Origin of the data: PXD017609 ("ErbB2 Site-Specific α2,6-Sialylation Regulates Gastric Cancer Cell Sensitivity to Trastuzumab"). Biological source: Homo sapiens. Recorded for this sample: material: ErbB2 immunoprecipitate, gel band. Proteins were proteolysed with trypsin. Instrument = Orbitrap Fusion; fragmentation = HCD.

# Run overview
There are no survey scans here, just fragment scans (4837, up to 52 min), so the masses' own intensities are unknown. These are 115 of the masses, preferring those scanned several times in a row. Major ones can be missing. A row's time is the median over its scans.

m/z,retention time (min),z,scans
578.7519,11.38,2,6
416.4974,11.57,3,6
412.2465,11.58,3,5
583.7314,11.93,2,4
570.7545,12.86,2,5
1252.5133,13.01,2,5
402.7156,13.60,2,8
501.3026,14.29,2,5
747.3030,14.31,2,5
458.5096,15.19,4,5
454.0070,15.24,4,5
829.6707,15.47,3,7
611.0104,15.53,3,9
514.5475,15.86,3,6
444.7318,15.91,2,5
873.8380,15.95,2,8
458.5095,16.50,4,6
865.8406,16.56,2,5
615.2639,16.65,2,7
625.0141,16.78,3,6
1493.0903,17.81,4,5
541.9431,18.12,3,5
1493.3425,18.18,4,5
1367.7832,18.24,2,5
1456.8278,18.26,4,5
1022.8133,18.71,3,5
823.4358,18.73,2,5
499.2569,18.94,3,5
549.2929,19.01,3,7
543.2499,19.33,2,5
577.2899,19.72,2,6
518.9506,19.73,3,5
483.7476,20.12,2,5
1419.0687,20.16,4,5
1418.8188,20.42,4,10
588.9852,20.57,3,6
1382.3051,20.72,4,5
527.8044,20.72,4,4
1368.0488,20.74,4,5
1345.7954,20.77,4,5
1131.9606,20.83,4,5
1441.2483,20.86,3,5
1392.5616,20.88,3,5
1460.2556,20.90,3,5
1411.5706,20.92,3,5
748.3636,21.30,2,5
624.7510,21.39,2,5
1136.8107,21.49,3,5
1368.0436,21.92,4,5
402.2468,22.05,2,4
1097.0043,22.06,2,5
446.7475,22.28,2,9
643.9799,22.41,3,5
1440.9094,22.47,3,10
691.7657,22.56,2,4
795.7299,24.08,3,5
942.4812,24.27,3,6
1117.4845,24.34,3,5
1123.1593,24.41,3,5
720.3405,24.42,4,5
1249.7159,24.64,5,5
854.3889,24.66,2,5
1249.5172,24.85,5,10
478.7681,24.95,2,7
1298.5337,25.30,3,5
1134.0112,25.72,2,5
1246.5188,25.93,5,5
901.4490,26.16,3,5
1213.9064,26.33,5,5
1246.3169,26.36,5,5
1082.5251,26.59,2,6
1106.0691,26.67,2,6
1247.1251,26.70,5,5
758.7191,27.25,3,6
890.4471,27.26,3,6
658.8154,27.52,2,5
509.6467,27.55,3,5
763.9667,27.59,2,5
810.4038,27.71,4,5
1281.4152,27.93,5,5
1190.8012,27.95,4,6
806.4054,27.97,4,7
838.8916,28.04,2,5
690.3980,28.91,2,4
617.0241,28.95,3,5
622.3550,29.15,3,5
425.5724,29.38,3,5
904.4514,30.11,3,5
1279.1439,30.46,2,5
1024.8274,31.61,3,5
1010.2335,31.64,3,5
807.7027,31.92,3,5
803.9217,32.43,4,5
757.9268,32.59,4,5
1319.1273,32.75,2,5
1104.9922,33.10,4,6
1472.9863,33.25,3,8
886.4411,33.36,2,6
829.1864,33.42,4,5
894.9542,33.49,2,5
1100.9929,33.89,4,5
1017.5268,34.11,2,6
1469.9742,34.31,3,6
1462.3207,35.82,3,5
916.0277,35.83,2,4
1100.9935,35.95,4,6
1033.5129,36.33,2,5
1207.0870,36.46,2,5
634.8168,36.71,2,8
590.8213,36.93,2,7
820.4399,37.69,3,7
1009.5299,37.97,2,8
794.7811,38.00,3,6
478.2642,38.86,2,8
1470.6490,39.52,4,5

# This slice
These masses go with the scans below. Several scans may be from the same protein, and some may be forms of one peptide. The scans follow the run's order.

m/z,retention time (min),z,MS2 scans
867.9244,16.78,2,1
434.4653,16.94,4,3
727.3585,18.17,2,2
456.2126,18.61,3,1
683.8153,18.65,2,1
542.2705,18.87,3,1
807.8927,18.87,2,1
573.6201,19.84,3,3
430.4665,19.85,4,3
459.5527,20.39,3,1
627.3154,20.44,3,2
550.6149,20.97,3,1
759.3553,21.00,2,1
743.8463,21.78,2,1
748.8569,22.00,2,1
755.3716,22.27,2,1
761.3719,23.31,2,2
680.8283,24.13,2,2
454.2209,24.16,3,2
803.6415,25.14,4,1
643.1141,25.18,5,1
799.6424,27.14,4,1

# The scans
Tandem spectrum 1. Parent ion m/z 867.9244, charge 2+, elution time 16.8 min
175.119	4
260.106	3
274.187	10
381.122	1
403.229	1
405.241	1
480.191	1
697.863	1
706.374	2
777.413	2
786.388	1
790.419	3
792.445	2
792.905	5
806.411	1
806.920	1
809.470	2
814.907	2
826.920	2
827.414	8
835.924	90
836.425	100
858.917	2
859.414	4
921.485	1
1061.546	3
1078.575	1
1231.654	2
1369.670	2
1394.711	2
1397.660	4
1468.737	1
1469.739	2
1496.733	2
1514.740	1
Peaks accounted for:
* 175.119 = y1
* 260.106 = b2
* 274.187 = y2
* 403.229 = y3
* 480.191 = b4
* 792.445 = y6-NH3
* 809.470 = y6
* 835.924 = parent-CH4SO++
* 836.425 = parent-CH4SO++ M+1
* 858.917 = parent-H2O++
* 859.414 = parent-NH3++
* 921.485 = y7-NH3
* 1078.575 = y9-CH4SO
* 1397.660 = b12-CH4SO
* 1496.733 = b13-CH4SO
Shortlist:
  VC[+57.0215]YGLGM[+15.9949]EHLREVR: 0.90
Source protein: Receptor tyrosine-protein kinase erbB-2 (ERBB2, P04626)

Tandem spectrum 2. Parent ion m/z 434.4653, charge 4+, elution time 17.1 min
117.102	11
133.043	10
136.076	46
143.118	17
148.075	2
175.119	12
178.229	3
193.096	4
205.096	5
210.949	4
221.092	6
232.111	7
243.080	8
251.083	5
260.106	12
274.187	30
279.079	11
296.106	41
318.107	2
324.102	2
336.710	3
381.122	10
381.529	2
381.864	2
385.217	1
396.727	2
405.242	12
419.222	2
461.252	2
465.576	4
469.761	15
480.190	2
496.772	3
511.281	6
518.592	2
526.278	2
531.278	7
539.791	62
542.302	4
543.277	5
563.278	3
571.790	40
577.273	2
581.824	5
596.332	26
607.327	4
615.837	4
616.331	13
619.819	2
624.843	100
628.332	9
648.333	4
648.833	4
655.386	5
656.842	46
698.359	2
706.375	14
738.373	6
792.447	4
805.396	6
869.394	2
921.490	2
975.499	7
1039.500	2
Same neutral mass as scan 1, in a different charge state and at about the same time. The peaks in common include scan 1's b2, b4, y1 and y2.
Peaks accounted for:
* 133.043 = immonium C(cam)
* 136.076 = immonium Y
* 175.119 = y1
* 232.111 = a2
* 260.106 = b2
* 274.187 = y2
* 336.710 = y5++
* 381.122 = internal-C[+57.0215]YG
* 381.529 = y9+++
* 381.864 = y9+++ M+1
* 385.217 = y3-H2O
* 396.727 = y6-NH3++
* 405.242 = y6++
* 419.222 = y10+++
* 461.252 = y7-NH3++
* 469.761 = y7++
* 480.190 = b4
* 511.281 = y8-CH4SO++
* 539.791 = y9-CH4SO++
* 542.302 = y4-NH3
* 543.277 = y8++
* 563.278 = y9-NH3++
* 571.790 = y9++
* 596.332 = y10-CH4SO++
* 619.819 = y10-NH3++
* 624.843 = y11-CH4SO++
* 628.332 = y10++
* 648.333 = y11-NH3++
* 648.833 = y11-NH3++ M+1
* 655.386 = y5-NH3
* 656.842 = y11++
* 706.375 = y12-CH4SO++
* 738.373 = y12++
* 792.447 = y6-NH3
* 921.490 = y7-NH3
Shortlist:
  VC[+57.0215]YGLGM[+15.9949]EHLREVR: 0.99
Source protein: Receptor tyrosine-protein kinase erbB-2 (ERBB2, P04626)

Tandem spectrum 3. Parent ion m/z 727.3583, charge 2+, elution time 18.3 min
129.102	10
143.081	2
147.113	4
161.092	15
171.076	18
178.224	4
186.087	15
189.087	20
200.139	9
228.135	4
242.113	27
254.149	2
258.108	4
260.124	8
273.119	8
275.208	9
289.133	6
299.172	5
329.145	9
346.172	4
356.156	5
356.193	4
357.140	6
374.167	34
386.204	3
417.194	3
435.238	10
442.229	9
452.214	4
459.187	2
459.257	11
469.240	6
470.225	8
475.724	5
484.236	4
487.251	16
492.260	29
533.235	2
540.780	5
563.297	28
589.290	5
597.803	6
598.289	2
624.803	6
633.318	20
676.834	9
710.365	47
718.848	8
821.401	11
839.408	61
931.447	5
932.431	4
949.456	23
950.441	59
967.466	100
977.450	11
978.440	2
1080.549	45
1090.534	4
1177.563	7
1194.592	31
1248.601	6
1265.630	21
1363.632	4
Peaks accounted for:
* 129.102 = y1-H2O
* 147.113 = y1
* 161.092 = a2
* 171.076 = b2-H2O
* 186.087 = internal-AN
* 189.087 = b2
* 200.139 = internal-NI-CO
* 228.135 = internal-NI
* 242.113 = b3-H2O
* 258.108 = internal-QE
* 260.124 = b3
* 273.119 = internal-SAN
* 275.208 = y2
* 289.133 = internal-C[+57.0215]K
* 299.172 = internal-ANI
* 346.172 = a4
* 356.156 = b4-H2O
* 356.193 = internal-NIQ
* 357.140 = b4-NH3
* 374.167 = b4
* 386.204 = internal-SANI
* 417.194 = internal-AGC[+57.0215]K
* 435.238 = y3
* 459.257 = a5
* 469.240 = b5-H2O
* 470.225 = b5-NH3
* 475.724 = y8-NH3++
* 484.236 = y8++
* 487.251 = b5
* 492.260 = y4
* 540.780 = y9++
* 563.297 = y5
* 589.290 = y10-NH3++
* 597.803 = y10++
* 598.289 = b6-NH3
* 624.803 = y11-NH3++
* 633.318 = y11++
* 676.834 = y12++
* 710.365 = y6
* 718.848 = parent-NH3++
* 821.401 = y7-H2O
* 839.408 = y7
* 949.456 = y8-H2O
* 950.441 = y8-NH3
* 967.466 = y8
* 1080.549 = y9
* 1177.563 = y10-NH3
* 1194.592 = y10
* 1248.601 = y11-NH3
* 1265.630 = y11
Shortlist:
  TSANIQEFAGC[+57.0215]KK: 0.99
Source protein: Receptor tyrosine-protein kinase erbB-2 (ERBB2, P04626)

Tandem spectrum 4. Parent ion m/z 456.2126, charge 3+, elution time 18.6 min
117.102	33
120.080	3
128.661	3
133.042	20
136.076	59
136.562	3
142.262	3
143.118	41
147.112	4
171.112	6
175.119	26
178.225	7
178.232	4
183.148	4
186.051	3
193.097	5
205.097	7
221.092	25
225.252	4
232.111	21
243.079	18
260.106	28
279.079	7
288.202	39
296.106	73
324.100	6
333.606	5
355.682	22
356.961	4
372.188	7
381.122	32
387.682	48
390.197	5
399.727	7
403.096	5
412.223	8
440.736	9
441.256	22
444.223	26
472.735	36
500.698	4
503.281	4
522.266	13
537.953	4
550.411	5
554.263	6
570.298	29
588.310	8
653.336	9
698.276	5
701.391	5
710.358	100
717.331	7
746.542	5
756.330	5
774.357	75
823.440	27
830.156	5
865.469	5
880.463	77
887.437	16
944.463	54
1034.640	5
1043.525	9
Compared with scan 2, the neutral mass is about 368.22 Da lighter. Recurring here: that scan's b2 and y1. Shifted by that mass, divided by the ion's charge: scan 2's y9++ to 387.682 (y6++ here), y10++ to 444.223 (y7++ here), y11++ to 472.735 (y8++ here), y12++ to 554.263 (y9++ here).
Peaks accounted for:
* 133.042 = immonium C(cam)
* 136.076 = immonium Y
* 143.118 = internal-GL-CO
* 171.112 = internal-GL
* 175.119 = y1
* 193.097 = internal-YG-CO
* 221.092 = internal-YG
* 232.111 = a2
* 260.106 = b2
* 288.202 = y2
* 296.106 = internal-C[+57.0215]Y-CO
* 324.100 = internal-C[+57.0215]Y
* 355.682 = y6-CH4SO++
* 381.122 = internal-C[+57.0215]YG
* 387.682 = y6++
* 412.223 = y7-CH4SO++
* 440.736 = y8-CH4SO++
* 441.256 = y3
* 444.223 = y7++
* 472.735 = y8++
* 522.266 = y9-CH4SO++
* 554.263 = y9++
* 570.298 = y4
* 653.336 = y5-CH4SO
* 710.358 = y6-CH4SO
* 717.331 = y5
* 774.357 = y6
* 823.440 = y7-CH4SO
* 880.463 = y8-CH4SO
* 887.437 = y7
* 944.463 = y8
* 1043.525 = y9-CH4SO
Shortlist:
  VC[+57.0215]YGLGM[+15.9949]EH[+15.9949]LR: 0.90
Source protein: Receptor tyrosine-protein kinase erbB-2 (ERBB2, P04626)

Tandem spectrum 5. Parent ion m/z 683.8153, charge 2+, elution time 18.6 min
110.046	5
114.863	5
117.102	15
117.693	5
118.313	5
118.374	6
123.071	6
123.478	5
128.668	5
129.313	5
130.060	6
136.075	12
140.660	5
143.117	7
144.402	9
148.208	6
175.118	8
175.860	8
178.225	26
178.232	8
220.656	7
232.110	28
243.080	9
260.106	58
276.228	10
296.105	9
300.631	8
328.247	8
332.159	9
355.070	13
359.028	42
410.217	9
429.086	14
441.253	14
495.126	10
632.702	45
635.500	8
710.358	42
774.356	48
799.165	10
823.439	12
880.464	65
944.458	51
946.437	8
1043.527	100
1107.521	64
Same neutral mass as scan 4, at another charge and at about the same time. The peaks in common include scan 4's b2, y1, y3, y6 and y8.
Peaks accounted for:
* 136.075 = immonium Y
* 175.118 = y1
* 232.110 = a2
* 260.106 = b2
* 441.253 = y3
* 710.358 = y6-CH4SO
* 774.356 = y6
* 823.439 = y7-CH4SO
* 880.464 = y8-CH4SO
* 944.458 = y8
* 1043.527 = y9-CH4SO
* 1107.521 = y9
Shortlist:
  VC[+57.0215]YGLGM[+15.9949]EH[+15.9949]LR: 0.75
  other: 0.25
Source protein: Receptor tyrosine-protein kinase erbB-2 (ERBB2, P04626), if the peptide is right

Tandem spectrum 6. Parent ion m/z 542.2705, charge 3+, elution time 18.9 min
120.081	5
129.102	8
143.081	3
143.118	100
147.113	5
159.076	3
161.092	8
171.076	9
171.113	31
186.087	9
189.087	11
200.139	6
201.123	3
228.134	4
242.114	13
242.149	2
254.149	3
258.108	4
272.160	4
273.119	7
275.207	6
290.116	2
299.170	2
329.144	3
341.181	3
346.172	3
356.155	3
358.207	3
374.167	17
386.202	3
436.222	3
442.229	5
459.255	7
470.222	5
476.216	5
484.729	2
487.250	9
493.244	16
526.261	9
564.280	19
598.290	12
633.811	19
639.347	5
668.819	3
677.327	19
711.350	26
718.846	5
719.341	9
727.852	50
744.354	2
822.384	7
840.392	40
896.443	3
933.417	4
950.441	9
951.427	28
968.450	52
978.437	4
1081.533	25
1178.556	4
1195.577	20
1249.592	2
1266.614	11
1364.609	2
Peaks accounted for: -
Shortlist: unknown

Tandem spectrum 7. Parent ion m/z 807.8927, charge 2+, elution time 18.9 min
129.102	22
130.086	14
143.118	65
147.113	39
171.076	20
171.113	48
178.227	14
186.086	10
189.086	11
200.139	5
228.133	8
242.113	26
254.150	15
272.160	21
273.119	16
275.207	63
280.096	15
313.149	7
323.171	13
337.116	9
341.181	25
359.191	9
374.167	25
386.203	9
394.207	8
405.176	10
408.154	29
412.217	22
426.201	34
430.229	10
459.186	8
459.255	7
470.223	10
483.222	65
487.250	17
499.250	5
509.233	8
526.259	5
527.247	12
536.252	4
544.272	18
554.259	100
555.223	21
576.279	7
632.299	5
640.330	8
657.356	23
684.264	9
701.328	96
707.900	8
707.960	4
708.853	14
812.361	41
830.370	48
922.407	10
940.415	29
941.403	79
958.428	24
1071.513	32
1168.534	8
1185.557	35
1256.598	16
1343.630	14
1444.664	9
Peaks accounted for:
* 129.102 = y1-H2O
* 130.086 = y1-NH3
* 143.118 = a2
* 147.113 = y1
* 171.076 = internal-TS-H2O
* 171.113 = b2
* 186.086 = internal-AN
* 189.086 = internal-TS
* 200.139 = internal-NI-CO
* 228.133 = internal-NI
* 254.150 = b3-H2O
* 272.160 = b3
* 273.119 = internal-SAN
* 275.207 = y2
* 280.096 = internal-C[+47.9847]K
* 337.116 = internal-GC[+47.9847]K
* 341.181 = b4-H2O
* 359.191 = b4
* 374.167 = internal-TSAN
* 386.203 = internal-SANI
* 405.176 = internal-QEF
* 408.154 = internal-AGC[+47.9847]K
* 412.217 = b5-H2O
* 426.201 = y3
* 430.229 = b5
* 483.222 = y4
* 526.259 = b6-H2O
* 527.247 = b6-NH3
* 544.272 = b6
* 554.259 = y5
* 640.330 = b7-NH3
* 657.356 = b7
* 701.328 = y6
* 812.361 = y7-H2O
* 830.370 = y7
* 940.415 = y8-H2O
* 941.403 = y8-NH3
* 958.428 = y8
* 1071.513 = y9
* 1168.534 = y10-NH3
* 1185.557 = y10
* 1256.598 = y11
* 1343.630 = y12
* 1444.664 = y13
Shortlist:
  AVTSANIQEFAGC[+47.9847]KK: 0.85
  other: 0.15
Source protein: Receptor tyrosine-protein kinase erbB-2 (ERBB2, P04626)

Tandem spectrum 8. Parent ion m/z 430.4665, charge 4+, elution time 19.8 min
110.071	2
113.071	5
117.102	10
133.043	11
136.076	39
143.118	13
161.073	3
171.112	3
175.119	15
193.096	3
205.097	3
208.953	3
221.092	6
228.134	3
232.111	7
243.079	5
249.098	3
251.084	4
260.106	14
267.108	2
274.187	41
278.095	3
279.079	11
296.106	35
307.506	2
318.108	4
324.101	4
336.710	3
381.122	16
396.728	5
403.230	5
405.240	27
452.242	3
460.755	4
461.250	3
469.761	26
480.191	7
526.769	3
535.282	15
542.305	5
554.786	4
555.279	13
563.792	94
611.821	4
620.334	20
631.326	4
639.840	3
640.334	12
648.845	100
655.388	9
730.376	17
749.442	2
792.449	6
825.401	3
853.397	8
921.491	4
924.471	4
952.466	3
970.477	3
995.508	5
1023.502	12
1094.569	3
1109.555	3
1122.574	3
Compared with scan 2, this peptide measures about 16.00 Da lighter. Shared peaks include scan 2's b2, b4, y1, y2, y5++, y6++ and y7++. Shifted by that mass, divided by the ion's charge: scan 2's y8++ to 535.282, y9++ to 563.792, y10++ to 620.334, y11++ to 648.845, y12++ to 730.376.
Peaks accounted for:
* 110.071 = immonium H
* 133.043 = immonium C(cam)
* 136.076 = immonium Y
* 143.118 = internal-GL-CO
* 171.112 = internal-GL
* 175.119 = y1
* 193.096 = internal-YG-CO
* 221.092 = internal-YG
* 228.134 = internal-GLG
* 232.111 = a2
* 249.098 = internal-EH-H2O
* 260.106 = b2
* 267.108 = internal-EH
* 274.187 = y2
* 296.106 = internal-C[+57.0215]Y-CO
* 324.101 = internal-C[+57.0215]Y
* 336.710 = y5++
* 381.122 = internal-C[+57.0215]YG
* 396.728 = y6-NH3++
* 403.230 = y3
* 405.240 = y6++
* 460.755 = y7-H2O++
* 461.250 = y7-NH3++
* 469.761 = y7++
* 480.191 = b4
* 526.769 = y8-NH3++
* 535.282 = y8++
* 542.305 = y4-NH3
* 554.786 = y9-H2O++
* 555.279 = y9-NH3++
* 563.792 = y9++
* 611.821 = y10-NH3++
* 620.334 = y10++
* 639.840 = y11-H2O++
* 640.334 = y11-NH3++
* 648.845 = y11++
* 655.388 = y5-NH3
* 730.376 = y12++
* 792.449 = y6-NH3
* 921.491 = y7-NH3
* 1109.555 = y9-NH3
Shortlist:
  VC[+57.0215]YGLGMEHLREVR: 0.99
Source protein: Receptor tyrosine-protein kinase erbB-2 (ERBB2, P04626)

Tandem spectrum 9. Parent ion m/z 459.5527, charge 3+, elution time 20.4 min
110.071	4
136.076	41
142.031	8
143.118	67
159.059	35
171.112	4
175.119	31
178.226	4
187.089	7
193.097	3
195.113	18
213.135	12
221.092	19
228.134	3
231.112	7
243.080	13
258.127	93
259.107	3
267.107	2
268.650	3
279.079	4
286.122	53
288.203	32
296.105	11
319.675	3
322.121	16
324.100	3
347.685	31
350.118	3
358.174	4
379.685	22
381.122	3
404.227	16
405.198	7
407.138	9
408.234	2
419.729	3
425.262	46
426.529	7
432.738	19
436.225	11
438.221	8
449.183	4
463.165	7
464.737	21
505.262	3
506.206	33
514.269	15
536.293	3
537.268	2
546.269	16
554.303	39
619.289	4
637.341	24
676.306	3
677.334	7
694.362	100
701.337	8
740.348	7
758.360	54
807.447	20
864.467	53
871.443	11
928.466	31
Peaks accounted for:
* 110.071 = immonium H
* 136.076 = immonium Y
* 143.118 = internal-GL-CO
* 171.112 = internal-GL
* 175.119 = y1
* 193.097 = internal-YG-CO
* 213.135 = y3++
* 221.092 = internal-YG
* 228.134 = internal-GLG
* 258.127 = a2
* 267.107 = internal-EH
* 268.650 = y4-H2O++
* 286.122 = b2
* 288.203 = y2
* 296.105 = internal-C[+57.0215]Y-CO
* 324.100 = internal-C[+57.0215]Y
* 347.685 = y6-CH4SO++
* 379.685 = y6++
* 381.122 = internal-C[+57.0215]YG
* 404.227 = y7-CH4SO++
* 408.234 = y3-NH3
* 425.262 = y3
* 432.738 = y8-CH4SO++
* 436.225 = y7++
* 438.221 = parent-CH4SO+++
* 449.183 = b3
* 464.737 = y8++
* 506.206 = b4
* 514.269 = y9-CH4SO++
* 536.293 = y4-H2O
* 546.269 = y9++
* 554.303 = y4
* 619.289 = b5
* 637.341 = y5-CH4SO
* 676.306 = b6
* 694.362 = y6-CH4SO
* 701.337 = y5
* 740.348 = y6-H2O
* 758.360 = y6
* 807.447 = y7-CH4SO
* 864.467 = y8-CH4SO
* 871.443 = y7
* 928.466 = y8
Shortlist:
  [+26.0157]-VC[+57.0215]YGLGM[+15.9949]EHLR: 0.90
Source protein: Receptor tyrosine-protein kinase erbB-2 (ERBB2, P04626)

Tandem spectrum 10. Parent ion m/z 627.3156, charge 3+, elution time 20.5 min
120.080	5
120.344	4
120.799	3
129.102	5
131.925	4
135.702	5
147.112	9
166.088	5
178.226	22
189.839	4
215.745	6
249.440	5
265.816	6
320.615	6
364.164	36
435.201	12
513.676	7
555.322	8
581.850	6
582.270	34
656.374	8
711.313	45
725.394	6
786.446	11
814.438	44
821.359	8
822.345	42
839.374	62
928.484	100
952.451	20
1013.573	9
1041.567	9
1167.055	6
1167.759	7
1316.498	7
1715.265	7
Peaks accounted for:
* 120.080 = immonium F
* 129.102 = y1-H2O
* 147.112 = y1
* 364.164 = y3
* 435.201 = y4
* 555.322 = b5
* 582.270 = y5
* 656.374 = b6
* 711.313 = y6
* 725.394 = b7-H2O
* 786.446 = a8
* 814.438 = b8
* 821.359 = y7-H2O
* 822.345 = y7-NH3
* 839.374 = y7
* 928.484 = b9
* 952.451 = y8
* 1013.573 = a10
* 1041.567 = b10
Shortlist:
  EVRAVTSANIQEFAGC[+57.0215]K: 0.99
Source protein: Receptor tyrosine-protein kinase erbB-2 (ERBB2, P04626)

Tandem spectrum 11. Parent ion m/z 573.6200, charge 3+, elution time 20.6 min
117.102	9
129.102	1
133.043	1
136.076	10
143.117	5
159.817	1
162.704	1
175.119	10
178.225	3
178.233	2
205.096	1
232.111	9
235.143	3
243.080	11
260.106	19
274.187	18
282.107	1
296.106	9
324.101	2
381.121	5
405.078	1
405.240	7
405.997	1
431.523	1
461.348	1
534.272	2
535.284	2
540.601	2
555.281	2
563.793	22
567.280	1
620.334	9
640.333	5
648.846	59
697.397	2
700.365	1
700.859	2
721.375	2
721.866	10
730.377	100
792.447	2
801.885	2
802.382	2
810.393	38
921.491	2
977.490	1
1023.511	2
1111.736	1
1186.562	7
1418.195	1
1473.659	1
Same neutral mass as scan 8, in a different charge state. Shared peaks include scan 8's y1, y2, y6++, y8++, y9++, y10++, y11++ and y12++.
Peaks accounted for:
* 133.043 = immonium C(cam)
* 136.076 = immonium Y
* 175.119 = y1
* 232.111 = a2
* 260.106 = b2
* 274.187 = y2
* 296.106 = internal-C[+57.0215]Y-CO
* 324.101 = internal-C[+57.0215]Y
* 381.121 = internal-C[+57.0215]YG
* 405.240 = y6++
* 535.284 = y8++
* 540.601 = y13+++
* 555.281 = y9-NH3++
* 563.793 = y9++
* 620.334 = y10++
* 640.333 = y11-NH3++
* 648.846 = y11++
* 721.375 = y12-H2O++
* 721.866 = y12-NH3++
* 730.377 = y12++
* 792.447 = y6-NH3
* 801.885 = y13-NH3++
* 802.382 = y13-NH3++ M+1
* 810.393 = y13++
* 921.491 = y7-NH3
Shortlist:
  VC[+57.0215]YGLGMEHLREVR: 0.99
Source protein: Receptor tyrosine-protein kinase erbB-2 (ERBB2, P04626)

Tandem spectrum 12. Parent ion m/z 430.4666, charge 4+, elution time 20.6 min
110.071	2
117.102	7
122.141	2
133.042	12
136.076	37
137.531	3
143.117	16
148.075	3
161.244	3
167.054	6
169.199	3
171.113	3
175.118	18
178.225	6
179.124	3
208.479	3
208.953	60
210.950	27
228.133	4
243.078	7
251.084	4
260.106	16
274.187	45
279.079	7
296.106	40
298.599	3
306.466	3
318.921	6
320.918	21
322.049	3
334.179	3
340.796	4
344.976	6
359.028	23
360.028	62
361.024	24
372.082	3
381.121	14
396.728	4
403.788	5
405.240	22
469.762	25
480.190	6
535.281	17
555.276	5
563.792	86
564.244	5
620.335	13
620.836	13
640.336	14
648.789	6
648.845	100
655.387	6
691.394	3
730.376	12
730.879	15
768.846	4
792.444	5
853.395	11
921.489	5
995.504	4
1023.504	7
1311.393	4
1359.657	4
Same precursor as scan 8. Shared peaks include that scan's y2, y6++, y7++, y8++, y9++, y10++, y11++ and y12++.
Peaks accounted for:
* 110.071 = immonium H
* 133.042 = immonium C(cam)
* 136.076 = immonium Y
* 143.117 = internal-GL-CO
* 171.113 = internal-GL
* 175.118 = y1
* 228.133 = internal-GLG
* 260.106 = b2
* 274.187 = y2
* 381.121 = internal-C[+57.0215]YG
* 396.728 = y6-NH3++
* 405.240 = y6++
* 469.762 = y7++
* 480.190 = b4
* 535.281 = y8++
* 555.276 = y9-NH3++
* 563.792 = y9++
* 620.335 = y10++
* 620.836 = y10++ M+1
* 640.336 = y11-NH3++
* 648.845 = y11++
* 655.387 = y5-NH3
* 730.376 = y12++
* 730.879 = y12++ M+1
* 792.444 = y6-NH3
* 921.489 = y7-NH3
Shortlist:
  VC[+57.0215]YGLGMEHLREVR: 0.99
Source protein: Receptor tyrosine-protein kinase erbB-2 (ERBB2, P04626)

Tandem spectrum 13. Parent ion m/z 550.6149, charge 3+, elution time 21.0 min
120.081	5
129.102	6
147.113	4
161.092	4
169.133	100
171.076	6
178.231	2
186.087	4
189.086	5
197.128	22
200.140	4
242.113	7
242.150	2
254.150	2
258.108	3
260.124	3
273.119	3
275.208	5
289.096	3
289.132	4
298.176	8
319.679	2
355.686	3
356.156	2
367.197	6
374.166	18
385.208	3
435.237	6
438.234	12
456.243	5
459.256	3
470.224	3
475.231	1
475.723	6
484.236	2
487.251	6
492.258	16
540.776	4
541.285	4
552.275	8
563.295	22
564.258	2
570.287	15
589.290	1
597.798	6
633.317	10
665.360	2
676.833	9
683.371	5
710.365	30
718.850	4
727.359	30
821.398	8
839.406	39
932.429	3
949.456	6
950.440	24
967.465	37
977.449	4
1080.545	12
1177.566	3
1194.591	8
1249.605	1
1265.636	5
Compared with scan 3, the neutral mass is about 196.12 Da heavier. Shared peaks include scan 3's y8++, y9, y9++, y10, y10++, y11, y11++ and y12++. Shifted by that mass: scan 3's b2 to 385.208 (b4 here), b3 to 456.243 (b5 here), b4 to 570.287 (b6 here), b5 to 683.371 (b7 here).
Peaks accounted for:
* 120.081 = immonium F
* 129.102 = y1-H2O
* 147.113 = y1
* 161.092 = internal-TS-CO
* 169.133 = a2
* 171.076 = internal-TS-H2O
* 186.087 = internal-AN
* 189.086 = internal-TS
* 197.128 = b2
* 242.113 = internal-TSA-H2O
* 242.150 = internal-IQ
* 258.108 = internal-QE
* 260.124 = internal-TSA
* 273.119 = internal-SAN
* 275.208 = y2
* 289.096 = internal-AGC[+57.0215]
* 289.132 = internal-C[+57.0215]K
* 298.176 = b3
* 355.686 = y6++
* 367.197 = b4-H2O
* 374.166 = internal-TSAN
* 385.208 = b4
* 435.237 = y3
* 438.234 = b5-H2O
* 456.243 = b5
* 475.231 = y4-NH3
* 475.723 = y8-NH3++
* 484.236 = y8++
* 492.258 = y4
* 540.776 = y9++
* 552.275 = b6-H2O
* 563.295 = y5
* 570.287 = b6
* 589.290 = y10-NH3++
* 597.798 = y10++
* 633.317 = y11++
* 665.360 = b7-H2O
* 676.833 = y12++
* 683.371 = b7
* 710.365 = y6
* 718.850 = y13-NH3++
* 727.359 = y13++
* 821.398 = y7-H2O
* 839.406 = y7
* 949.456 = y8-H2O
* 950.440 = y8-NH3
* 967.465 = y8
* 1080.545 = y9
* 1177.566 = y10-NH3
* 1194.591 = y10
* 1265.636 = y11
Shortlist:
  [+26.0157]-AVTSANIQEFAGC[+57.0215]KK: 0.90
Source protein: Receptor tyrosine-protein kinase erbB-2 (ERBB2, P04626)

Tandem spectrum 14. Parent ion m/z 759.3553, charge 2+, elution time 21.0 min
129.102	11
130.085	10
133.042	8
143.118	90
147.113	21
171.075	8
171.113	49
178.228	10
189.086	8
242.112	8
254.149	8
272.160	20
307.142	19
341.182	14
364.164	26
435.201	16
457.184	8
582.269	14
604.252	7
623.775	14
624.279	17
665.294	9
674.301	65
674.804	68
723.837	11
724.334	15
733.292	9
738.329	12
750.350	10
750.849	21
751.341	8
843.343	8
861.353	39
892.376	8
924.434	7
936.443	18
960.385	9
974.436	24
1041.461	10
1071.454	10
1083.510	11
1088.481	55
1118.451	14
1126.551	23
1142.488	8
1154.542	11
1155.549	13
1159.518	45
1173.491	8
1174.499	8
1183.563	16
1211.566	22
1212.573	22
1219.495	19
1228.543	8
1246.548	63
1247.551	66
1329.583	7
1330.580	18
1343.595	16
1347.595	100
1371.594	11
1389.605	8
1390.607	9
Relative to scan 10, this peptide measures about 362.23 Da lighter. Shared peaks include scan 10's y1, y3, y4 and y5.
Peaks accounted for:
* 129.102 = y1-H2O
* 130.085 = y1-NH3
* 133.042 = immonium C(cam)
* 143.118 = a2
* 147.113 = y1
* 171.075 = internal-TS-H2O
* 171.113 = b2
* 189.086 = internal-TS
* 254.149 = b3-H2O
* 272.160 = b3
* 307.142 = y2
* 341.182 = b4-H2O
* 364.164 = y3
* 435.201 = y4
* 582.269 = y5
* 623.775 = y11++
* 624.279 = y11++ M+1
* 665.294 = y12-H2O++
* 674.301 = y12++
* 674.804 = y12++ M+1
* 723.837 = y13++
* 724.334 = y13++ M+1
* 733.292 = y6
* 750.350 = parent-H2O++
* 843.343 = y7-H2O
* 861.353 = y7
* 936.443 = b9
* 974.436 = y8
* 1071.454 = y9-NH3
* 1083.510 = b10
* 1088.481 = y9
* 1126.551 = a11
* 1142.488 = y10-NH3
* 1154.542 = b11
* 1155.549 = b11 M+1
* 1159.518 = y10
* 1183.563 = a12
* 1211.566 = b12
* 1212.573 = b12 M+1
* 1228.543 = y11-H2O
* 1246.548 = y11
* 1247.551 = y11 M+1
* 1329.583 = y12-H2O
* 1330.580 = y12-NH3
* 1343.595 = a13
* 1347.595 = y12
* 1371.594 = b13
Shortlist:
  AVTSANIQEFAGC[+57.0215]K and a sodium ion in place of a proton (+21.982 Da), position not fixed by the fragments: 0.90
Source protein: Receptor tyrosine-protein kinase erbB-2 (ERBB2, P04626)

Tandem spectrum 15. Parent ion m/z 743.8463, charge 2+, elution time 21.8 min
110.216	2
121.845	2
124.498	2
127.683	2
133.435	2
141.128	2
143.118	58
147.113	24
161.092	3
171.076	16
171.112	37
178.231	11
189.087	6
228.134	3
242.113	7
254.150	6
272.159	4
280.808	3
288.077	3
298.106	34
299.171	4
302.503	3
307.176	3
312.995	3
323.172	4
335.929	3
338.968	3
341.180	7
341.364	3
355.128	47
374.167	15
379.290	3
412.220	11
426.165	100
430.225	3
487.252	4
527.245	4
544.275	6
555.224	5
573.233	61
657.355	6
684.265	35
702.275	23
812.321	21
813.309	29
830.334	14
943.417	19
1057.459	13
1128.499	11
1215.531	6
Against scan 7, the neutral mass is about 128.09 Da lighter. Recurring here: scan 7's b2, b3, b5, b6, b7 and y1. Shifted by that mass: that scan's y3 to 298.106 (y2 here), y4 to 355.128 (y3 here), y5 to 426.165 (y4 here), y6 to 573.233 (y5 here), y7 to 702.275 (y6 here).
Peaks accounted for:
* 143.118 = a2
* 147.113 = y1
* 161.092 = internal-TS-CO
* 171.076 = internal-TS-H2O
* 171.112 = b2
* 189.087 = internal-TS
* 228.134 = internal-NI
* 254.150 = b3-H2O
* 272.159 = b3
* 298.106 = y2
* 299.171 = internal-ANI
* 341.180 = b4-H2O
* 355.128 = y3
* 374.167 = internal-TSAN
* 412.220 = b5-H2O
* 426.165 = y4
* 430.225 = b5
* 527.245 = b6-NH3
* 544.275 = b6
* 573.233 = y5
* 657.355 = b7
* 684.265 = y6-H2O
* 702.275 = y6
* 812.321 = y7-H2O
* 813.309 = y7-NH3
* 830.334 = y7
* 943.417 = y8
* 1057.459 = y9
* 1128.499 = y10
* 1215.531 = y11
Shortlist:
  AVTSANIQEFAGC[+47.9847]K: 0.90
Source protein: Receptor tyrosine-protein kinase erbB-2 (ERBB2, P04626)

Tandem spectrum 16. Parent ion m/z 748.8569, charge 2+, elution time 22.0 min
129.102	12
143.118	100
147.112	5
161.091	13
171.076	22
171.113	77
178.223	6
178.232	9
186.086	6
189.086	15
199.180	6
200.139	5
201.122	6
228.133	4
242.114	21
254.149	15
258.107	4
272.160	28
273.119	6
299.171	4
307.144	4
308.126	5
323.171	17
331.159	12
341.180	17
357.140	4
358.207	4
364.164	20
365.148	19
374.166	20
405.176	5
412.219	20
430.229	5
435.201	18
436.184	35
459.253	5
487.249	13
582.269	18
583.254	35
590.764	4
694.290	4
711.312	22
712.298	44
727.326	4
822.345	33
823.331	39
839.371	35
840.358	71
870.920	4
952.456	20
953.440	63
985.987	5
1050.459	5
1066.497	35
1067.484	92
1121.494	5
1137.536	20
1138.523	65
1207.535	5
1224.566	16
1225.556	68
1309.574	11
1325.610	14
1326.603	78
Peaks accounted for:
* 129.102 = y1-H2O
* 143.118 = a2
* 147.112 = y1
* 161.091 = internal-TS-CO
* 171.076 = internal-TS-H2O
* 171.113 = b2
* 186.086 = internal-AN
* 189.086 = internal-TS
* 200.139 = internal-NI-CO
* 201.122 = internal-VT
* 228.133 = internal-NI
* 254.149 = b3-H2O
* 272.160 = b3
* 273.119 = internal-SAN
* 299.171 = internal-ANI
* 307.144 = y2
* 341.180 = b4-H2O
* 364.164 = y3
* 374.166 = internal-TSAN
* 405.176 = internal-EFAG
* 412.219 = b5-H2O
* 430.229 = b5
* 435.201 = y4
* 582.269 = y5
* 694.290 = y6-NH3
* 711.312 = y6
* 822.345 = y7-H2O
* 823.331 = y7-NH3
* 840.358 = y7
* 953.440 = y8
* 1050.459 = y9-NH3
* 1067.484 = y9
* 1121.494 = y10-NH3
* 1138.523 = y10
* 1207.535 = y11-H2O
* 1225.556 = y11
* 1309.574 = y12-NH3
* 1326.603 = y12
Shortlist:
  AVTSANIQ[+0.9840]EFAGC[+57.0215]K: 0.50
  AVTSAN[+0.9840]IQEFAGC[+57.0215]K: 0.05
  other: 0.45
Same sequence; the site is what is uncertain.
Source protein: Receptor tyrosine-protein kinase erbB-2 (ERBB2, P04626), if the peptide is right

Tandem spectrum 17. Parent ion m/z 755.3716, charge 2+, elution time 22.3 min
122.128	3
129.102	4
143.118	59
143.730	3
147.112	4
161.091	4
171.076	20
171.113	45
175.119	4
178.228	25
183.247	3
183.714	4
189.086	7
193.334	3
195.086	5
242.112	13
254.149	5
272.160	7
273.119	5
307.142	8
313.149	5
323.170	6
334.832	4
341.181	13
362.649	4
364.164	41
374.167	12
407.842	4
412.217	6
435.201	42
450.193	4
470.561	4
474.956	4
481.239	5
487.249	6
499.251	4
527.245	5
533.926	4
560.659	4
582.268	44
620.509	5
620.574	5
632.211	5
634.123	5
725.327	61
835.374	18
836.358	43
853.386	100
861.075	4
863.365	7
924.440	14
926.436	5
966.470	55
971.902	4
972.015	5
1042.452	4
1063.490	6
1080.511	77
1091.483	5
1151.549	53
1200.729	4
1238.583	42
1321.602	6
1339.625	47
Relative to scan 14, the neutral mass is about 7.97 Da lighter. Shared peaks include scan 14's b2, b3, y1, y2, y3, y4 and y5. Shifted by that mass: scan 14's y6 to 725.327, y7 to 853.386, y8 to 966.470, y9 to 1080.511, y10 to 1151.549.
Peaks accounted for:
* 129.102 = y1-H2O
* 143.118 = a2
* 147.112 = y1
* 161.091 = internal-TS-CO
* 171.076 = internal-TS-H2O
* 171.113 = b2
* 189.086 = internal-TS
* 254.149 = b3-H2O
* 272.160 = b3
* 273.119 = internal-SAN
* 307.142 = y2
* 341.181 = b4-H2O
* 364.164 = y3
* 374.167 = internal-TSAN
* 412.217 = b5-H2O
* 435.201 = y4
* 499.251 = internal-NIQE[+14.0157]
* 527.245 = b6-NH3
* 582.268 = y5
* 725.327 = y6
* 835.374 = y7-H2O
* 836.358 = y7-NH3
* 853.386 = y7
* 966.470 = y8
* 1063.490 = y9-NH3
* 1080.511 = y9
* 1151.549 = y10
* 1238.583 = y11
* 1339.625 = y12
Shortlist:
  AVTSANIQE[+14.0157]FAGC[+57.0215]K: 0.90
Source protein: Receptor tyrosine-protein kinase erbB-2 (ERBB2, P04626)

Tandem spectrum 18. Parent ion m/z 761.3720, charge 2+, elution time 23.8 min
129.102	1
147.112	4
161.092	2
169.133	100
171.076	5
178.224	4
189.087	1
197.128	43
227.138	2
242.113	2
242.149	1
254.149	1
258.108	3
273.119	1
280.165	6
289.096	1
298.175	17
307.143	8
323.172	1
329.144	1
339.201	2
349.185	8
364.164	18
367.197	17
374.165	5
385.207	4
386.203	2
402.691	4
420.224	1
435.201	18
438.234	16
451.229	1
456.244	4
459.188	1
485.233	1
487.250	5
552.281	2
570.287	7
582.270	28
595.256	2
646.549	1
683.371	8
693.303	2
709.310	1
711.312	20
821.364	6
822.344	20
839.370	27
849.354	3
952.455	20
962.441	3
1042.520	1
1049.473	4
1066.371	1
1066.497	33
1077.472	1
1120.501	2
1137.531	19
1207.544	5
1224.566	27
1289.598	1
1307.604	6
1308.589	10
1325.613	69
Relative to scan 13, the neutral mass is about 128.09 Da lighter. The peaks in common include scan 13's b2, b3, b4, b5, b6, b7 and y1. Moved by the same mass: scan 13's y3 to 307.143 (y2 here), y4 to 364.164 (y3 here), y5 to 435.201 (y4 here), y6 to 582.270 (y5 here), y7 to 711.312 (y6 here).
Peaks accounted for:
* 129.102 = y1-H2O
* 147.112 = y1
* 161.092 = internal-TS-CO
* 169.133 = a2
* 171.076 = internal-TS-H2O
* 189.087 = internal-TS
* 197.128 = b2
* 242.149 = internal-IQ
* 258.108 = internal-QE
* 273.119 = internal-SAN
* 280.165 = b3-H2O
* 289.096 = internal-AGC[+57.0215]
* 298.175 = b3
* 307.143 = y2
* 364.164 = y3
* 367.197 = b4-H2O
* 374.165 = internal-TSAN
* 385.207 = b4
* 386.203 = internal-SANI
* 435.201 = y4
* 438.234 = b5-H2O
* 456.244 = b5
* 485.233 = internal-NIQE
* 552.281 = b6-H2O
* 570.287 = b6
* 582.270 = y5
* 683.371 = b7
* 693.303 = y6-H2O
* 711.312 = y6
* 821.364 = y7-H2O
* 822.344 = y7-NH3
* 839.370 = y7
* 952.455 = y8
* 1049.473 = y9-NH3
* 1066.497 = y9
* 1120.501 = y10-NH3
* 1137.531 = y10
* 1207.544 = y11-NH3
* 1224.566 = y11
* 1307.604 = y12-H2O
* 1308.589 = y12-NH3
* 1325.613 = y12
Shortlist:
  [+26.0157]-AVTSANIQEFAGC[+57.0215]K: 0.85
  other: 0.15
Source protein: Receptor tyrosine-protein kinase erbB-2 (ERBB2, P04626)

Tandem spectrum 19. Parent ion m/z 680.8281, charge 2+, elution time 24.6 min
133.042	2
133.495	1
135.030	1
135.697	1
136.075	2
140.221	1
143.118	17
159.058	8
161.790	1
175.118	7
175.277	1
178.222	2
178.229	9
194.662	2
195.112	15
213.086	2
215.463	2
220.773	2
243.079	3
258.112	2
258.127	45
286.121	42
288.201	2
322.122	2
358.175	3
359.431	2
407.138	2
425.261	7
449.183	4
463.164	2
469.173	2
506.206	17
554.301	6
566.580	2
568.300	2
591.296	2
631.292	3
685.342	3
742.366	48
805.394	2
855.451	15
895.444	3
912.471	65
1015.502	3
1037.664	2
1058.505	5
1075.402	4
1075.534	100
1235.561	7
Compared with scan 9, this peptide measures about 15.99 Da lighter. The peaks in common include that scan's b2, b3, b4, y1, y2, y3 and y4. Moved by the same mass: that scan's y5 to 685.342, y6 to 742.366, y7 to 855.451, y8 to 912.471.
Peaks accounted for:
* 133.042 = immonium C(cam)
* 136.075 = immonium Y
* 175.118 = y1
* 258.127 = a2
* 286.121 = b2
* 288.201 = y2
* 425.261 = y3
* 449.183 = b3
* 506.206 = b4
* 554.301 = y4
* 685.342 = y5
* 742.366 = y6
* 855.451 = y7
* 895.444 = y8-NH3
* 912.471 = y8
* 1058.505 = y9-NH3
* 1075.534 = y9
* 1235.561 = y10
Shortlist:
  [+26.0157]-VC[+57.0215]YGLGMEHLR: 0.85
  other: 0.15
Source protein: Receptor tyrosine-protein kinase erbB-2 (ERBB2, P04626)

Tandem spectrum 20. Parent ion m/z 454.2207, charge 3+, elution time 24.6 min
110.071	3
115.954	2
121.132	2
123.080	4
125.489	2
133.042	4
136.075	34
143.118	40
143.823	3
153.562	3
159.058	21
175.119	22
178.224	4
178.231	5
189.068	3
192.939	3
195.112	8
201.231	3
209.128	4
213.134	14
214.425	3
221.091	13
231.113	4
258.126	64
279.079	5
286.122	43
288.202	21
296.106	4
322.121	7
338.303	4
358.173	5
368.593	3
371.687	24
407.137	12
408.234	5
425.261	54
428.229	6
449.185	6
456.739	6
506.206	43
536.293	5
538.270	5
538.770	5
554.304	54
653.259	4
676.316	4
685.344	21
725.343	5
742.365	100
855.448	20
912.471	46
Same neutral mass as scan 19, in a different charge state and at about the same time. Recurring here: scan 19's y1, y2, y3, y4, y5, y6, y7 and y8.
Peaks accounted for:
* 110.071 = immonium H
* 133.042 = immonium C(cam)
* 136.075 = immonium Y
* 175.119 = y1
* 189.068 = internal-GM
* 213.134 = y3++
* 221.091 = internal-YG
* 258.126 = a2
* 286.122 = b2
* 288.202 = y2
* 371.687 = y6++
* 408.234 = y3-NH3
* 425.261 = y3
* 428.229 = y7++
* 449.185 = b3
* 456.739 = y8++
* 506.206 = b4
* 536.293 = y4-H2O
* 538.270 = y9++
* 538.770 = y9++ M+1
* 554.304 = y4
* 676.316 = b6
* 685.344 = y5
* 725.343 = y6-NH3
* 742.365 = y6
* 855.448 = y7
* 912.471 = y8
Shortlist:
  [+26.0157]-VC[+57.0215]YGLGMEHLR: 0.90
Source protein: Receptor tyrosine-protein kinase erbB-2 (ERBB2, P04626)

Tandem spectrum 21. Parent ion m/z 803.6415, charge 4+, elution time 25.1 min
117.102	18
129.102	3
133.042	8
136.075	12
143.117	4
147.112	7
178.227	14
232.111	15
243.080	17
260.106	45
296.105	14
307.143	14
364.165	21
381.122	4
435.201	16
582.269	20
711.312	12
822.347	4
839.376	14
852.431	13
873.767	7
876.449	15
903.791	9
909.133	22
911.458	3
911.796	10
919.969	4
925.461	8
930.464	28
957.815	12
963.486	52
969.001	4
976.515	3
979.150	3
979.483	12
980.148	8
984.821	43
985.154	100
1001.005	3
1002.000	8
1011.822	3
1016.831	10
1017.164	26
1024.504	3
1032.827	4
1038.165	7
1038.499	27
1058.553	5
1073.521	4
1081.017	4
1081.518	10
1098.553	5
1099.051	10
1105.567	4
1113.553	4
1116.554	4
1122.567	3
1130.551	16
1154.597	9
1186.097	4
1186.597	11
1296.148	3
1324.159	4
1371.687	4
Against scan 2, this peptide measures about 1476.70 Da heavier. Recurring here: scan 2's b2. Shifted by that mass, divided by the ion's charge: scan 2's y9+++ to 873.767 (y23+++ here), y10+++ to 911.458 (y24+++ here).
Peaks accounted for:
* 129.102 = y1-H2O
* 133.042 = immonium C(cam)
* 136.075 = immonium Y
* 147.112 = y1
* 232.111 = a2
* 260.106 = b2
* 307.143 = y2
* 364.165 = y3
* 381.122 = internal-C[+57.0215]YG
* 435.201 = y4
* 582.269 = y5
* 711.312 = y6
* 822.347 = y7-NH3
* 839.376 = y7
* 873.767 = y23+++
* 911.458 = y24+++
* 911.796 = y24+++ M+1
* 930.464 = y25+++
* 984.821 = y26+++
* 985.154 = y26+++ M+1
* 1038.165 = y27+++
* 1073.521 = b19++
* 1130.551 = b20++
Shortlist:
  VC[+57.0215]YGLGM[+15.9949]EHLREVRAVTSANIQEFAGC[+57.0215]K: 0.98
Source protein: Receptor tyrosine-protein kinase erbB-2 (ERBB2, P04626)

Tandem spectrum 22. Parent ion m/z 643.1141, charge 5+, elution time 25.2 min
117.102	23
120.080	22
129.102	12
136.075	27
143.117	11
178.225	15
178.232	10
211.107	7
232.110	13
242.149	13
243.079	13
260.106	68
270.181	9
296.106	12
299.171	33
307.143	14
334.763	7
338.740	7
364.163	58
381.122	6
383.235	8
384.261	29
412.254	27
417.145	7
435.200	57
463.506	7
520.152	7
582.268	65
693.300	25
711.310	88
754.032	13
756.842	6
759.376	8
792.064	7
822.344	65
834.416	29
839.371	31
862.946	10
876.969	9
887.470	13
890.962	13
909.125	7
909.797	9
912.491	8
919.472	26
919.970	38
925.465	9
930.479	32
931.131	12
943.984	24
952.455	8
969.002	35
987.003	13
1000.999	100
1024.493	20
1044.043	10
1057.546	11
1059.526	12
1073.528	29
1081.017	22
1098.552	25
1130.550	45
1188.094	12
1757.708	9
The same neutral mass as scan 21, at another charge and at about the same time. The peaks in common include scan 21's b19++, b20++, y2, y3, y4, y5, y6 and y7.
Peaks accounted for:
* 120.080 = immonium F
* 129.102 = y1-H2O
* 136.075 = immonium Y
* 232.110 = a2
* 242.149 = internal-IQ
* 260.106 = b2
* 299.171 = internal-ANI
* 307.143 = y2
* 364.163 = y3
* 381.122 = internal-C[+57.0215]YG
* 435.200 = y4
* 582.268 = y5
* 693.300 = y6-H2O
* 711.310 = y6
* 754.032 = b20+++
* 822.344 = y7-NH3
* 834.416 = b22+++
* 839.371 = y7
* 952.455 = y8
* 1073.528 = b19++
* 1130.550 = b20++
Shortlist:
  VC[+57.0215]YGLGM[+15.9949]EHLREVRAVTSANIQEFAGC[+57.0215]K: 0.90
Source protein: Receptor tyrosine-protein kinase erbB-2 (ERBB2, P04626)

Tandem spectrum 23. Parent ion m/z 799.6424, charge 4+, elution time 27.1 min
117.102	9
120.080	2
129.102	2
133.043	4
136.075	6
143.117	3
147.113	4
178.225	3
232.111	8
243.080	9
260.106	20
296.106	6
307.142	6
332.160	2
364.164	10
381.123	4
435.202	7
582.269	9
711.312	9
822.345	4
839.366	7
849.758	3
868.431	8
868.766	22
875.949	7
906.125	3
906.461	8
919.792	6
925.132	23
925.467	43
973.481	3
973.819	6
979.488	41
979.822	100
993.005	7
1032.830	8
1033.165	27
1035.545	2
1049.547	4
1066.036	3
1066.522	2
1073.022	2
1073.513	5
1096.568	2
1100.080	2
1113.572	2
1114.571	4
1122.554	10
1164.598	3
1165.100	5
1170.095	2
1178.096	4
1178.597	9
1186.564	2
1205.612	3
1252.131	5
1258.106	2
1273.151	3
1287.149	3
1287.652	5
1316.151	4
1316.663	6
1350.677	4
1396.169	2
Relative to scan 22, the neutral mass is about 15.99 Da lighter. The peaks in common include that scan's b2, y2, y3, y4, y5, y6 and y7. Moved by the same mass, divided by the ion's charge: scan 22's b20++ to 1122.554.
Peaks accounted for:
* 120.080 = immonium F
* 129.102 = y1-H2O
* 133.043 = immonium C(cam)
* 136.075 = immonium Y
* 147.113 = y1
* 232.111 = a2
* 260.106 = b2
* 307.142 = y2
* 364.164 = y3
* 381.123 = internal-C[+57.0215]YG
* 435.202 = y4
* 582.269 = y5
* 711.312 = y6
* 822.345 = y7-NH3
* 839.366 = y7
* 868.431 = y23+++
* 868.766 = y23+++ M+1
* 875.949 = y16++
* 906.125 = y24+++
* 906.461 = y24+++ M+1
* 925.132 = y25+++
* 925.467 = y25+++ M+1
* 979.488 = y26+++
* 979.822 = y26+++ M+1
* 1032.830 = y27+++
* 1033.165 = y27+++ M+1
* 1122.554 = b20++
* 1170.095 = b21-H2O++
Shortlist:
  VC[+57.0215]YGLGMEHLREVRAVTSANIQEFAGC[+57.0215]K: 0.99
Source protein: Receptor tyrosine-protein kinase erbB-2 (ERBB2, P04626)

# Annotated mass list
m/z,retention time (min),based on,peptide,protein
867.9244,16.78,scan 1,VC[+57.0215]YGLGM[+15.9949]EHLREVR,ERBB2
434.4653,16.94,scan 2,VC[+57.0215]YGLGM[+15.9949]EHLREVR,ERBB2
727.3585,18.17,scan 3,TSANIQEFAGC[+57.0215]KK,ERBB2
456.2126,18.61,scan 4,VC[+57.0215]YGLGM[+15.9949]EH[+15.9949]LR,ERBB2
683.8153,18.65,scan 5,VC[+57.0215]YGLGM[+15.9949]EH[+15.9949]LR (uncertain),"ERBB2, if the peptide is right"
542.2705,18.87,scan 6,unlabelled,-
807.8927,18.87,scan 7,AVTSANIQEFAGC[+47.9847]KK,ERBB2
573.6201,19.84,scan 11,VC[+57.0215]YGLGMEHLREVR,ERBB2
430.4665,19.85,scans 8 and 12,VC[+57.0215]YGLGMEHLREVR,ERBB2
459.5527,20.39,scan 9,[+26.0157]-VC[+57.0215]YGLGM[+15.9949]EHLR,ERBB2
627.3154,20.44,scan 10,EVRAVTSANIQEFAGC[+57.0215]K,ERBB2
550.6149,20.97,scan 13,[+26.0157]-AVTSANIQEFAGC[+57.0215]KK,ERBB2
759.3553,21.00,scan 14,"AVTSANIQEFAGC[+57.0215]K plus a sodium ion in place of a proton (+21.982 Da), site not determined",ERBB2
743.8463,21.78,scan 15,AVTSANIQEFAGC[+47.9847]K,ERBB2
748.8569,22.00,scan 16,AVTSANIQ[+0.9840]EFAGC[+57.0215]K (only a guess),"ERBB2, if the peptide is right"
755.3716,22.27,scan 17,AVTSANIQE[+14.0157]FAGC[+57.0215]K,ERBB2
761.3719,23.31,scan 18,[+26.0157]-AVTSANIQEFAGC[+57.0215]K,ERBB2
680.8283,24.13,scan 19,[+26.0157]-VC[+57.0215]YGLGMEHLR,ERBB2
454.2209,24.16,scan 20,[+26.0157]-VC[+57.0215]YGLGMEHLR,ERBB2
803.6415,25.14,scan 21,VC[+57.0215]YGLGM[+15.9949]EHLREVRAVTSANIQEFAGC[+57.0215]K,ERBB2
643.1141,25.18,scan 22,VC[+57.0215]YGLGM[+15.9949]EHLREVRAVTSANIQEFAGC[+57.0215]K,ERBB2
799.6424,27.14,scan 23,VC[+57.0215]YGLGMEHLREVRAVTSANIQEFAGC[+57.0215]K,ERBB2

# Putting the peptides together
- Scans 1, 2, 3, 4, 7, 8, 9, 10, 11, 12, 13, 14, 15, 17, 18, 19, 20, 21, 22 and 23: 7 peptides of Receptor tyrosine-protein kinase erbB-2 (ERBB2, P04626). These scans cover residues 341-369 of its 1255 residues. Scans 5 and 16 may belong here too.